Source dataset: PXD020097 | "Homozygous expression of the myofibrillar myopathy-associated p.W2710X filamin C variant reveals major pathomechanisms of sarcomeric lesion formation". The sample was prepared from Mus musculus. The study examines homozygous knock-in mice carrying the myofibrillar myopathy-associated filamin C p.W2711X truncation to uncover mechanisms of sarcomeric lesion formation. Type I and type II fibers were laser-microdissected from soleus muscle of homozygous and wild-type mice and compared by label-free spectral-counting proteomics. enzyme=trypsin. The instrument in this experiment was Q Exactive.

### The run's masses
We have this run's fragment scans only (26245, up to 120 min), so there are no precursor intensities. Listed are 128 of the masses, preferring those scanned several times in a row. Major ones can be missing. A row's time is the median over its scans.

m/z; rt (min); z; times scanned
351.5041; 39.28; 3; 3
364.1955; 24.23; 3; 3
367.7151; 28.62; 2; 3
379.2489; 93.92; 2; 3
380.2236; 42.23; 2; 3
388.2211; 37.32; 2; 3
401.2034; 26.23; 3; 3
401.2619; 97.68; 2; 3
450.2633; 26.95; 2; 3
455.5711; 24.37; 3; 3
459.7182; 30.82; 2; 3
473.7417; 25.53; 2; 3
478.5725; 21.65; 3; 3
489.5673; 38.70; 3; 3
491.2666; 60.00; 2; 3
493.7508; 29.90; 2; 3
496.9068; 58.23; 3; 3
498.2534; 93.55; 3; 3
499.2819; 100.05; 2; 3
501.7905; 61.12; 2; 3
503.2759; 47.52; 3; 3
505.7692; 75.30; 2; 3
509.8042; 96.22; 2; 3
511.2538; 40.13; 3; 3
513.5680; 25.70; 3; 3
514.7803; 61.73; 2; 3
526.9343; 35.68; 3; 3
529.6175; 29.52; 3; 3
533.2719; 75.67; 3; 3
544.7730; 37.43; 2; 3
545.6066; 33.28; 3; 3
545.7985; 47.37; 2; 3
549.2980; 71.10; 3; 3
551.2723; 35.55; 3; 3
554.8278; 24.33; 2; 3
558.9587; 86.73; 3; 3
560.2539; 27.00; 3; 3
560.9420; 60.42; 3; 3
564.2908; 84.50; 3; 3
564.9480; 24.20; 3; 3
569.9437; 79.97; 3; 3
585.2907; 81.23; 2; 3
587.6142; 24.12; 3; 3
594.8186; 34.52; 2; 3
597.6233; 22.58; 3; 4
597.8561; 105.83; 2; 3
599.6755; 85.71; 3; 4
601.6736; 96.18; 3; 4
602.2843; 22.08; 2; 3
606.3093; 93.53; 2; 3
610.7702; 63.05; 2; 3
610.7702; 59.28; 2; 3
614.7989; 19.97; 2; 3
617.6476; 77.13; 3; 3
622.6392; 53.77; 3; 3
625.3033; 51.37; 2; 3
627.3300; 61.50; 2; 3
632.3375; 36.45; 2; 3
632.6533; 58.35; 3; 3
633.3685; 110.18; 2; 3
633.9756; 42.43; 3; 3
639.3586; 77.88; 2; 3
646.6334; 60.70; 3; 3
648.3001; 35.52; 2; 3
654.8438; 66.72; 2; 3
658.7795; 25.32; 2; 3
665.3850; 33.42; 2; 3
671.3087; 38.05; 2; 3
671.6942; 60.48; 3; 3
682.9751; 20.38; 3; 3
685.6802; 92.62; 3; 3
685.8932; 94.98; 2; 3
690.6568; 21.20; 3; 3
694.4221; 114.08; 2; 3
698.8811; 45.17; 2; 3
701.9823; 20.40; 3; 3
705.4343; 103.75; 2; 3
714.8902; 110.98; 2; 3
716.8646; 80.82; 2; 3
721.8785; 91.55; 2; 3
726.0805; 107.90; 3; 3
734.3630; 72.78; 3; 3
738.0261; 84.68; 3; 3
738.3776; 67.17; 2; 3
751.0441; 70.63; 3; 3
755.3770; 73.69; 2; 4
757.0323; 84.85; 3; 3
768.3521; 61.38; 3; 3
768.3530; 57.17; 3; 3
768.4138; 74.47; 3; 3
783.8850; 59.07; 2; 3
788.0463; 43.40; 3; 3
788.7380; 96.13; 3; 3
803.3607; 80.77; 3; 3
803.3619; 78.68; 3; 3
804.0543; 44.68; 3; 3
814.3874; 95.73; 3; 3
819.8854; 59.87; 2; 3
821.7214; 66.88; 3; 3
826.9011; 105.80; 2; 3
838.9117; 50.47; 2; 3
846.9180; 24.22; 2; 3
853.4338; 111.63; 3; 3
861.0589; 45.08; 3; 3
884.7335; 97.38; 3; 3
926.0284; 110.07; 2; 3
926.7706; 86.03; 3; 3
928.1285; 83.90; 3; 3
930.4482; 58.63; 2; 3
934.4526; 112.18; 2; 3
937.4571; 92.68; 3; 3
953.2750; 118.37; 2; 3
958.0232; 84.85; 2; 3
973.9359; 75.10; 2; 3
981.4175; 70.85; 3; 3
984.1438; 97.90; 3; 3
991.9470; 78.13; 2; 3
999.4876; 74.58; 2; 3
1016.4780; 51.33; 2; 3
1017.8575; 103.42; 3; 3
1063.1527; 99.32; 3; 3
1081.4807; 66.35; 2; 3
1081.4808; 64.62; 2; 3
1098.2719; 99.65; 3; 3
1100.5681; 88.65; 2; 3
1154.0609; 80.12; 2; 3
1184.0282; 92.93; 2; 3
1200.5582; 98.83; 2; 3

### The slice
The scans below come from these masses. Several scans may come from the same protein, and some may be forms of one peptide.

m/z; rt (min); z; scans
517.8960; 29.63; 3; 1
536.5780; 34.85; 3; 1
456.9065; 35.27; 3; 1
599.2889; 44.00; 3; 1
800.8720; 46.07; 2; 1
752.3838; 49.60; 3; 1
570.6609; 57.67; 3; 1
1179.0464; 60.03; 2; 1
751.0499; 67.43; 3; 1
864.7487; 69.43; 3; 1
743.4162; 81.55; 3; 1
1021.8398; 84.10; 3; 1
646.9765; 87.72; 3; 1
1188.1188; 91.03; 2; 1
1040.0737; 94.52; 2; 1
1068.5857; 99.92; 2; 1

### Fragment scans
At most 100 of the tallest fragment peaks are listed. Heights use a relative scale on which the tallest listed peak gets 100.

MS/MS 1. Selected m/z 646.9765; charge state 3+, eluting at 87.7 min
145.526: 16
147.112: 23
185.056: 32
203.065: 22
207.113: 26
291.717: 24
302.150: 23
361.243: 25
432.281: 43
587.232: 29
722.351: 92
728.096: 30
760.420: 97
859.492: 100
Peak annotations: y1 +K = 147.112; y3 +TL = 361.243; y4 +A = 432.281; y7 +DNV = 760.420; y8 +V = 859.492; b5 = 587.232; a2 = 203.065
Top hit: DDENLQMSFVDNVATLK
Assignment confidence: fairly confident, 90%

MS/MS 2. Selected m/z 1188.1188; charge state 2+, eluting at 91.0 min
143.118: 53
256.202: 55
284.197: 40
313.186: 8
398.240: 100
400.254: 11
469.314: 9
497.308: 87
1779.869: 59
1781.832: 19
Peak annotations: y4 = 400.254; y17 = 1779.869; b2 +(cam)-II = 284.197; b3 +N = 398.240; b4 +V = 497.308; a1 = 143.118; a2 = 256.202; a4 = 469.314; internal-NVV = 313.186
Top hit: (cam)-IINVVPGDSGVYSFEVQNPVGK
Assignment confidence: doubtful, 35%

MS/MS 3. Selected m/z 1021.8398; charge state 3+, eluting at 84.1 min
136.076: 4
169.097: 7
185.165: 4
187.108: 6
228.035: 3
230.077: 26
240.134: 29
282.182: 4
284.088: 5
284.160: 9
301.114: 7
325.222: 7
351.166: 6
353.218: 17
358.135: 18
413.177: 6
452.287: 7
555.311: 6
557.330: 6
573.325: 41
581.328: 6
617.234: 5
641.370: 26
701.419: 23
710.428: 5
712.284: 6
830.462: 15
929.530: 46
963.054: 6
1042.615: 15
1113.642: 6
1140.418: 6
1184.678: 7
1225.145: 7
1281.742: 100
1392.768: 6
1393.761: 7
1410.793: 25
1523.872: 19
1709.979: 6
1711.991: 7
Peak annotations: y5 = 573.325; y6 +K = 701.419; y7 +E = 830.462; y8 +V = 929.530; y9 +I = 1042.615; y10 +A = 1113.642; y10++ = 557.330; y11 +A = 1184.678; y12 +P = 1281.742; y12++ = 641.370; y13 +E = 1410.793; y14 +L = 1523.872; y16 +SV = 1709.979; b2 +ND = 230.077; b3 +A = 301.114; b4 +G = 358.135; b6 +MQ = 617.234; b10 = 1140.418; y5-H2O = 555.311; y13-H2O = 1392.768; y13-NH3 = 1393.761; b3-NH3 = 284.088; internal-PA = 169.097; internal-SV = 187.108; internal-PAA = 240.134; internal-PAAI = 353.218; internal-PAAIV = 452.287; internal-PAAIVE = 581.328; imm. Y = 136.076
Top hit: NDAGMQEC(cam)YATLSVLEPAAIVEKPESIK
Assignment confidence: confident, 99%

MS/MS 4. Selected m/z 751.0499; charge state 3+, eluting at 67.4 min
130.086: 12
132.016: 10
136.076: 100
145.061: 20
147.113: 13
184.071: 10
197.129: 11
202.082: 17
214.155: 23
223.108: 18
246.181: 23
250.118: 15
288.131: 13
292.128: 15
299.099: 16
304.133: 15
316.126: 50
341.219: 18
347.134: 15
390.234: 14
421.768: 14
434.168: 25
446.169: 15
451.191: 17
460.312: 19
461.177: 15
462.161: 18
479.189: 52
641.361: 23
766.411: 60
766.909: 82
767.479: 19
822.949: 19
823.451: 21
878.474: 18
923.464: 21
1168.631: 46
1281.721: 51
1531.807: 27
Peak annotations: y1 +K = 147.113; y2 +V = 246.181; y4 +TI = 460.312; y6 +H(cam)L = 767.479; y10 = 1168.631; y11 +L = 1281.721; y11++ = 641.361; y13 +SY = 1531.807; y13++ = 766.411; y14++ +I = 822.949; b2 +SG = 145.061; b3 +G = 202.082; b4 +N = 316.126; b5 +Y = 479.189; y1-NH3 = 130.086; y15-NH3++ = 878.474; b3-H2O = 184.071; b4-NH3 = 299.099; b5-H2O = 461.177; b5-NH3 = 462.161; a4 = 288.131; a5 = 451.191; internal-YQ = 292.128; imm. Y = 136.076; y13++ iso1 = 766.909; y14++ iso1 = 823.451
Top hit: SGGNYQISYLENSAH(cam)LTIVK
Assignment confidence: leaning, 70%

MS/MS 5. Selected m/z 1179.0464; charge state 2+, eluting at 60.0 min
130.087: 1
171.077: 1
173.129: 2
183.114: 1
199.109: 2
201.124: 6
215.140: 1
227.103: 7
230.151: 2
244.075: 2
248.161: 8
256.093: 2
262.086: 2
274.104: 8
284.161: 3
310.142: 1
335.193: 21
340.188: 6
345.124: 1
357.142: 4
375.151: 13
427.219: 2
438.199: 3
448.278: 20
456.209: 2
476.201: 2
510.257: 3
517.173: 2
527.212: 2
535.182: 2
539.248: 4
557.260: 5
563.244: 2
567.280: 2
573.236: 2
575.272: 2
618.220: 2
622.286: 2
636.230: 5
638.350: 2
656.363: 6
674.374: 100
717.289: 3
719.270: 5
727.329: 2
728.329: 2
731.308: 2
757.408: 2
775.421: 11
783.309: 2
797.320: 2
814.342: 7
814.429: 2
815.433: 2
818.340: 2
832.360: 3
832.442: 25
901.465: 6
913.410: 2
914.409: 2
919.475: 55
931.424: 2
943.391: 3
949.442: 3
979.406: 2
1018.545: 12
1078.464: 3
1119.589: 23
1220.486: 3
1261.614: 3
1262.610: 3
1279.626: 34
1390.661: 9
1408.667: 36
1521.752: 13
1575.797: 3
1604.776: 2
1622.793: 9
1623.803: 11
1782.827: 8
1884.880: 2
Peak annotations: y2 +TK = 248.161; y3 +S = 335.193; y4 +L = 448.278; y6 +PE = 674.374; y7 +T = 775.421; y8 +G = 832.442; y9 +S = 919.475; y10 +V = 1018.545; y11 +T = 1119.589; y12 +C(cam) = 1279.626; y13 +E = 1408.667; y14 +L = 1521.752; y15 +T = 1622.793; y16 +C(cam) = 1782.827; b2 +VT = 201.124; b6 = 575.272; y1-NH3 = 130.087; y2-H2O = 230.151; y6-H2O = 656.363; y7-H2O = 757.408; y8-H2O = 814.429; y9-H2O = 901.465; y12-H2O = 1261.614; y13-H2O = 1390.661; y15-H2O = 1604.776; b2-H2O = 183.114; b3-H2O = 284.161; b5-H2O = 456.209; b6-H2O = 557.260; b7-H2O = 717.289; b8-H2O = 818.340; b9-H2O = 931.424; b11-H2O = 1220.486; a2 = 173.129; internal-TP = 199.109; internal-TL = 215.140; internal-PE = 227.103; internal-TC(cam)-H2O = 244.075; internal-TGD-H2O = 256.093; internal-TC(cam) = 262.086; internal-TGD = 274.104; internal-PEL = 340.188; internal-TTGD = 375.151; internal-PELS = 427.219; y8-H2O iso1 = 815.433; y12-H2O iso1 = 1262.610; y15 iso1 = 1623.803
Top hit: VTTGDTC(cam)TLEC(cam)TVSGTPELSTK
Assignment confidence: confident, 99%

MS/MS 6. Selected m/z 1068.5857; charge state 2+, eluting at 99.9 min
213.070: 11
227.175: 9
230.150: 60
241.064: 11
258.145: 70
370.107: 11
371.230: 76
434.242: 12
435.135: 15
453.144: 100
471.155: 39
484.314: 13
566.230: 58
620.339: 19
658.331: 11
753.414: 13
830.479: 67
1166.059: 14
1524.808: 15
Peak annotations: y3 +TWK = 434.242; y5 +SV = 620.339; y7 +PI = 830.479; b2 +(cam)-SI = 258.145; b3 +I = 371.230; b4 +L = 484.314; b7-H2O = 753.414; a2 = 230.150; internal-II = 227.175
Top hit: (cam)-SIILEGTYTGTLPISVTWK
Assignment confidence: tentative, 40%

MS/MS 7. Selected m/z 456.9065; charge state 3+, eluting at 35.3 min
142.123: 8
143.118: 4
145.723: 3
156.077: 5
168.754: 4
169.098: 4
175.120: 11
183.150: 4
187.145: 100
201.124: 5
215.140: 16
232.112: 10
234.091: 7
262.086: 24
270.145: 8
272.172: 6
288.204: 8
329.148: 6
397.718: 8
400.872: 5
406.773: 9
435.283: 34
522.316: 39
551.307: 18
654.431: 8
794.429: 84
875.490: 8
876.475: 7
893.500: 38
Peak annotations: y1 +R = 175.120; y2 +L = 288.204; y4 +PH = 522.316; y7 +GNT = 794.429; y7++ = 397.718; y8 +V = 893.500; b2 +TI = 215.140; y8-H2O = 875.490; y8-NH3 = 876.475; a2 = 187.145; internal-TC(cam)-CO = 234.091; internal-TC(cam) = 262.086
Top hit: TITC(cam)VGNTPHLR
Assignment confidence: confident, 99%

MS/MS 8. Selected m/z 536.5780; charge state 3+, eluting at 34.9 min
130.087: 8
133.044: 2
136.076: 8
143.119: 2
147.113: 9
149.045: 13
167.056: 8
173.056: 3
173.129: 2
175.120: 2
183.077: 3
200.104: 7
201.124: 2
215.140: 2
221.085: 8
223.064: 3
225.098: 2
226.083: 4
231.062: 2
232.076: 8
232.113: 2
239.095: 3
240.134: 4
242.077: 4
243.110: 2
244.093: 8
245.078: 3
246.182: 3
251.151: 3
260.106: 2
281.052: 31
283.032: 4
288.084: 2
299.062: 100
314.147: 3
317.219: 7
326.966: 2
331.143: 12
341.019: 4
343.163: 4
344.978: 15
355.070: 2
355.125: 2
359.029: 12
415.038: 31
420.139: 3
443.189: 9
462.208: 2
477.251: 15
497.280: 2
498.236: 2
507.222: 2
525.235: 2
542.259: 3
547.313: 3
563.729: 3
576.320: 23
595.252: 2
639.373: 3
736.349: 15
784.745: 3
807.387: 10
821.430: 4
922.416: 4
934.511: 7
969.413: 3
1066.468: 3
Peak annotations: y1 +K = 147.113; y2 +V = 246.182; y3 +A = 317.219; y4 +C(cam) = 477.251; y5 +V = 576.320; y6 +C(cam) = 736.349; y7 +A = 807.387; y8 +D = 922.416; y10 +GS = 1066.468; b2 +AQ = 200.104; b3 +N = 314.147; b4 +E = 443.189; b5 +V = 542.259; y1-NH3 = 130.087; b2-NH3 = 183.077; b5-NH3 = 525.235; internal-AC(cam)V = 331.143; internal-NEV = 343.163; internal-C(cam)VC(cam) = 420.139; imm. C(cam) = 133.044
Top hit: AQNEVGSDAC(cam)VC(cam)AVK
Assignment confidence: confident, 99%

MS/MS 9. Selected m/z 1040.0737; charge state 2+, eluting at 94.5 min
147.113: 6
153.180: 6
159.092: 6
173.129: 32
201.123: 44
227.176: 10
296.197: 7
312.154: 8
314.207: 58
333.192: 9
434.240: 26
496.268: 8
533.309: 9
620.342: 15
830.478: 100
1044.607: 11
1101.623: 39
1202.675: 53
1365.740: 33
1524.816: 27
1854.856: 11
Peak annotations: y1 +K = 147.113; y2 +W = 333.192; y3 +T = 434.240; y4 +V = 533.309; y5 +S = 620.342; y7 +PI = 830.478; y9 +TL = 1044.607; y10 +G = 1101.623; y11 +T = 1202.675; y12 +Y = 1365.740; b2 +SI = 201.123; b3 +I = 314.207; b3-H2O = 296.197; a2 = 173.129; internal-II = 227.176; imm. W = 159.092
Top hit: SIILEGTYTGTLPISVTWK
Assignment confidence: confident, 99%

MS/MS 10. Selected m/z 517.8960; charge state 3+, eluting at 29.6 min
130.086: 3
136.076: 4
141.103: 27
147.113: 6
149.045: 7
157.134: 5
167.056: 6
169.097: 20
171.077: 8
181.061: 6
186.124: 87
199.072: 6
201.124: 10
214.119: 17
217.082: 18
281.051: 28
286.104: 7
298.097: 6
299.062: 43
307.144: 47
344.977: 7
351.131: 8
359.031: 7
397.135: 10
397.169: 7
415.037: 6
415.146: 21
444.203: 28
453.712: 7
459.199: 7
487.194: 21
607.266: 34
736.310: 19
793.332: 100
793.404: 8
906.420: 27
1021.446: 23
Peak annotations: y1 +K = 147.113; y2 +C(cam) = 307.144; y3 +H = 444.203; y4 +Y = 607.266; y5 +E = 736.310; y6 +G = 793.332; y6++ = 397.169; y7 +I = 906.420; y7++ = 453.712; y8 +D = 1021.446; b2 +NV = 214.119; y1-NH3 = 130.086; a2 = 186.124; internal-ES-H2O = 199.072; internal-ES = 217.082; internal-HC(cam) = 298.097; internal-GEYH = 487.194; imm. Y = 136.076
Top hit: NVESTDIGEYHC(cam)K
Assignment confidence: confident, 99%

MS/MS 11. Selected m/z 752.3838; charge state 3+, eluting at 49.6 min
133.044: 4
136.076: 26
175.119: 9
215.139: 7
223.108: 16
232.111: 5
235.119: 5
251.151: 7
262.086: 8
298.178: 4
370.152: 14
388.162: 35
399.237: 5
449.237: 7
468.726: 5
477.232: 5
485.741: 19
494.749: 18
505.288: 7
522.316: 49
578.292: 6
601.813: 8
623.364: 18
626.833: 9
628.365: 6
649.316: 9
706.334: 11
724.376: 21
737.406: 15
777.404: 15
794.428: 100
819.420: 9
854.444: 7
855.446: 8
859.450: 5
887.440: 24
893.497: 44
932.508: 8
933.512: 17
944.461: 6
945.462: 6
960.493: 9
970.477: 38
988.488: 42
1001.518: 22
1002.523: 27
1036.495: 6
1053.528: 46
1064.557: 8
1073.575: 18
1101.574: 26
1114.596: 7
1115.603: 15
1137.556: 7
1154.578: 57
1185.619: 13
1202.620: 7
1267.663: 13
Compared with scan 7, the neutral mass is about 886.43 Da heavier. The peaks in common include that scan's y1, y4, y7 and y8. Shifted by that mass: scan 7's b2 to 1101.574 (b10 here).
Peak annotations: y1 +R = 175.119; y4 +PHL = 522.316; y5 +T = 623.364; y6 +N = 737.406; y7 +G = 794.428; y8 +V = 893.497; y9 +C(cam) = 1053.528; y10 +T = 1154.578; y11 +I = 1267.663; b3 +EIR = 399.237; b7 = 724.376; b8 +Y = 887.440; b9 +T = 988.488; b9++ = 494.749; b10 +I = 1101.574; b11 +T = 1202.620; b11++ = 601.813; y4-NH3 = 505.288; y7-NH3 = 777.404; y9-NH3 = 1036.495; y10-NH3 = 1137.556; b9-H2O = 970.477; b9-H2O++ = 485.741; a2 = 215.139; a8 = 859.450; a9 = 960.493; a10 = 1073.575; internal-PH = 235.119; internal-HL = 251.151; internal-TC(cam) = 262.086; imm. C(cam) = 133.044; imm. Y = 136.076
Top hit: EIRPGGNYTITC(cam)VGNTPHLR
Assignment confidence: confident, 99%

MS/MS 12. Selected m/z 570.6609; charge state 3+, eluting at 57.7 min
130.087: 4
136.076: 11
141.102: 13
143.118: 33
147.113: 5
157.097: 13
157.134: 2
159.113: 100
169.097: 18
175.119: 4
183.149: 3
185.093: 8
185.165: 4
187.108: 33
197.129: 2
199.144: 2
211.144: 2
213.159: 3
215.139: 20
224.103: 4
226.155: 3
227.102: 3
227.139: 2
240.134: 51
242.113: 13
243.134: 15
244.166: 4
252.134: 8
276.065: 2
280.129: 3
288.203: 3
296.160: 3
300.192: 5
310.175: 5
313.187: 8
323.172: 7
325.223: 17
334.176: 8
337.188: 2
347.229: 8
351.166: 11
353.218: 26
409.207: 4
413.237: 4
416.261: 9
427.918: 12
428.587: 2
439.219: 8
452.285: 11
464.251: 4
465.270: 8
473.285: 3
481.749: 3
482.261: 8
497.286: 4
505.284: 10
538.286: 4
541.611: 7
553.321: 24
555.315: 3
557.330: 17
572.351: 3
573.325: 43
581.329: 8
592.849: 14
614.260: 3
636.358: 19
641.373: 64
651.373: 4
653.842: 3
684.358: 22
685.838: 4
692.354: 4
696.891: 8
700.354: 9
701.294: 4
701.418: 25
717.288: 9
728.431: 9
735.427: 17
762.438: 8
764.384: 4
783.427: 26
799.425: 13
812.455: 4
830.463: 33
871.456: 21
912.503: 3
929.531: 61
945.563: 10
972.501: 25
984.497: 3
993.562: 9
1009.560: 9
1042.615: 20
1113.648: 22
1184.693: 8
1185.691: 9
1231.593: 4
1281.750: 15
Compared with scan 3, the neutral mass is about 1353.54 Da lighter. Shared peaks include that scan's y7, y8, y9, y10, y10++, y11, y12 and y12++.
Peak annotations: y1 +K = 147.113; y3 +SI = 347.229; y5 +PE = 573.325; y6 +K = 701.418; y7 +E = 830.463; y8 +V = 929.531; y8++ = 465.270; y9 +I = 1042.615; y10 +A = 1113.648; y10++ = 557.330; y11 +A = 1184.693; y11++ = 592.849; y12 +P = 1281.750; y12++ = 641.373; y14++ +LE = 762.438; b2 +SV = 187.108; b3 +L = 300.192; b10 = 1009.560; y1-NH3 = 130.087; y5-H2O = 555.315; y7-H2O = 812.455; y8-NH3 = 912.503; y13-H2O++ = 696.891; b2-H2O = 169.097; a2 = 159.113; internal-VL-CO = 185.165; internal-VL = 213.159; internal-LE-CO = 215.139; internal-KP = 226.155; internal-EP = 227.102; internal-PAA = 240.134; internal-LE = 243.134; internal-PAAI = 353.218; internal-AIVE = 413.237; internal-PAAIV = 452.285; internal-PAAIVE = 581.329; y11 iso1 = 1185.691
Top hit: SVLEPAAIVEKPESIK
Assignment confidence: confident, 99%

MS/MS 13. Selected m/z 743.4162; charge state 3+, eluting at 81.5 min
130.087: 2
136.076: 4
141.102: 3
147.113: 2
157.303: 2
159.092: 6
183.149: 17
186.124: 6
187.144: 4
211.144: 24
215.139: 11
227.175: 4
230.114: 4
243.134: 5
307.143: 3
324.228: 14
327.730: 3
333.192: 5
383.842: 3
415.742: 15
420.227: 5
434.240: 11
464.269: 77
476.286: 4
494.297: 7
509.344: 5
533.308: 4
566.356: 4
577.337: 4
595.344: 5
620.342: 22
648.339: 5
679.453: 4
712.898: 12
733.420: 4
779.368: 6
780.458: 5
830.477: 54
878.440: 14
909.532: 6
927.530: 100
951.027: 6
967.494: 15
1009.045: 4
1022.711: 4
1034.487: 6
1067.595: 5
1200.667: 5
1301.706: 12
Peak annotations: y1 +K = 147.113; y2 +W = 333.192; y3 +T = 434.240; y4 +V = 533.308; y5 +S = 620.342; y6 +I = 733.420; y7 +P = 830.477; y7++ = 415.742; y8 +P = 927.530; y8++ = 464.269; b2 +GK = 186.124; b5 +PLI = 509.344; b9 = 909.532; b12 +FSG = 1200.667; b13 +T = 1301.706; y1-NH3 = 130.087; y10-H2O = 1067.595; internal-PL-CO = 183.149; internal-PL = 211.144; internal-LE-CO = 215.139; internal-LI = 227.175; internal-LE = 243.134; internal-PLI = 324.228; internal-PPISV = 494.297; internal-PLILE = 566.356; internal-PPISVT = 595.344; imm. W = 159.092
Top hit: GKPLILEGTFSGTPPISVTWK
Assignment confidence: confident, 99%

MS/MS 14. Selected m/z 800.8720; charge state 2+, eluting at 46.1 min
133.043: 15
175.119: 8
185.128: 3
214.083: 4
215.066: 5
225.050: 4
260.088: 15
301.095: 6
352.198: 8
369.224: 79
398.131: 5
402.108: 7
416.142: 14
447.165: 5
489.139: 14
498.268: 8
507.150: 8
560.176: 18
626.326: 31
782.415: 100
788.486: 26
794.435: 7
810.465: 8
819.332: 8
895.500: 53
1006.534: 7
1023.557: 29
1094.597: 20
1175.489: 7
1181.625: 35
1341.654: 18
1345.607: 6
Peak annotations: y1 +R = 175.119; y3 +PP = 369.224; y4 +E = 498.268; y5 +Q = 626.326; y7 +GV = 782.415; y8 +L = 895.500; y9 +Q = 1023.557; y10 +A = 1094.597; y11 +S = 1181.625; y12 +C(cam) = 1341.654; b2 +(cam)-DS = 260.088; b4 +C(cam)S = 507.150; b7 +AQL = 819.332; y3-NH3 = 352.198; y9-NH3 = 1006.534; b3-H2O = 402.108; b4-H2O = 489.139; b5-H2O = 560.176; internal-C(cam)SAQ = 447.165; imm. C(cam) = 133.043
Top hit: (cam)-DSC(cam)SAQLGVQEPPR
Assignment confidence: leaning, 65%
Competing matches: D(cam)SC(cam)SAQLGVQEPPR (doubtful, 5%)
Too few site-determining ions to place the modification firmly.

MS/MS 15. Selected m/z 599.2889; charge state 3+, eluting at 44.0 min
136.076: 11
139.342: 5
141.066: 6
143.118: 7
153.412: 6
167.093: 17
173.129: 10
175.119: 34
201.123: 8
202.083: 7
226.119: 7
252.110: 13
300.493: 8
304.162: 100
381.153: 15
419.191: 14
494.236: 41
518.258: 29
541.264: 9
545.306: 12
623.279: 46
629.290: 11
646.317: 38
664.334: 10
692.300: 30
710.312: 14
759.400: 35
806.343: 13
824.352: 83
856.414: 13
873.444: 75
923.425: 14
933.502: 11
Peak annotations: y1 +R = 175.119; y2 +E = 304.162; y3 +D = 419.191; y4 +V = 518.258; y5 +Q = 646.317; y6 +L = 759.400; y7 +N = 873.444; b2 +(cam)-HG = 252.110; b3 +E = 381.153; b4 +I = 494.236; b5 +E = 623.279; b6 +S = 710.312; b7 +N = 824.352; b8 +V = 923.425; y5-NH3 = 629.290; y7-NH3 = 856.414; b6-H2O = 692.300; b7-H2O = 806.343; a1 = 167.093; internal-SN = 202.083
Top hit: (cam)-HGEIESNVNLQVDER
Assignment confidence: tentative, 60%
Competing matches: H(cam)GEIESNVNLQVDER (doubtful, 10%)
Too few site-determining ions to place the modification firmly.

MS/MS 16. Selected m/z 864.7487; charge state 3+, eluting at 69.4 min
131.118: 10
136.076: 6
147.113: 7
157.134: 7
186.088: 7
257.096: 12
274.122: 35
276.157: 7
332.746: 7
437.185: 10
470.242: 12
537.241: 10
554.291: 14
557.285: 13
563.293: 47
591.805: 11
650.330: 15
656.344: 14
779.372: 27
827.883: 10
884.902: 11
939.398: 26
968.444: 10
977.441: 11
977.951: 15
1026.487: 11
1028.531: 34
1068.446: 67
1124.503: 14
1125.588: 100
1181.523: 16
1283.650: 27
Peak annotations: y1 +K = 147.113; y3 +WH = 470.242; y4 +S = 557.285; y5 +V = 656.344; y8 +PFQ = 1028.531; y9 +P = 1125.588; y9++ = 563.293; y11 +GT = 1283.650; b2 +(cam)-GA = 186.088; b5 +DVH = 537.241; b6 +L = 650.330; b7 +E = 779.372; b8 +C(cam) = 939.398; b9 +E = 1068.446; b10 +L = 1181.523; y9-H2O++ = 554.291
Top hit: (cam)-GADVHLEC(cam)ELQGTPPFQVSWHK
Assignment confidence: leaning, 70%

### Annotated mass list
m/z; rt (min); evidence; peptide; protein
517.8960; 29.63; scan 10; NVESTDIGEYHC(cam)K; Ttn
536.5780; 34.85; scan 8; AQNEVGSDAC(cam)VC(cam)AVK; Ttn
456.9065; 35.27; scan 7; TITC(cam)VGNTPHLR; Ttn
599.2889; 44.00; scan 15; (cam)-HGEIESNVNLQVDER (uncertain); Ttn, if the peptide is right
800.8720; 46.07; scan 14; (cam)-DSC(cam)SAQLGVQEPPR (uncertain); Ttn, if the peptide is right
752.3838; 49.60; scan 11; EIRPGGNYTITC(cam)VGNTPHLR; Ttn
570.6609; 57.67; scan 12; SVLEPAAIVEKPESIK; Ttn
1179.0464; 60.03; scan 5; VTTGDTC(cam)TLEC(cam)TVSGTPELSTK; Ttn
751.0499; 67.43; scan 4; SGGNYQISYLENSAH(cam)LTIVK (uncertain); Ttn, if the peptide is right
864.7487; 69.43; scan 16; (cam)-GADVHLEC(cam)ELQGTPPFQVSWHK (uncertain); Ttn, if the peptide is right
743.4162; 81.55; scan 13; GKPLILEGTFSGTPPISVTWK; Ttn
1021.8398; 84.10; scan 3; NDAGMQEC(cam)YATLSVLEPAAIVEKPESIK; Ttn
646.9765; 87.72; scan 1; DDENLQMSFVDNVATLK; Ttn
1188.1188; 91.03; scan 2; (cam)-IINVVPGDSGVYSFEVQNPVGK (only a guess); Ttn, if the peptide is right
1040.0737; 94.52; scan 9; SIILEGTYTGTLPISVTWK; Ttn
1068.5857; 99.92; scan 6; (cam)-SIILEGTYTGTLPISVTWK (only a guess); Ttn, if the peptide is right

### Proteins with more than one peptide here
- Scans 1, 3, 5, 7, 8, 9, 10, 11, 12 and 13: 10 peptides of Titin (Ttn, A2ASS6). These scans cover residues 6466-6493, 6890-6908, 7105-7121, 7198-7217, 8457-8506 and 8770-8790 of its 35213 residues. Scans 2, 4, 6, 14, 15 and 16 may belong here too.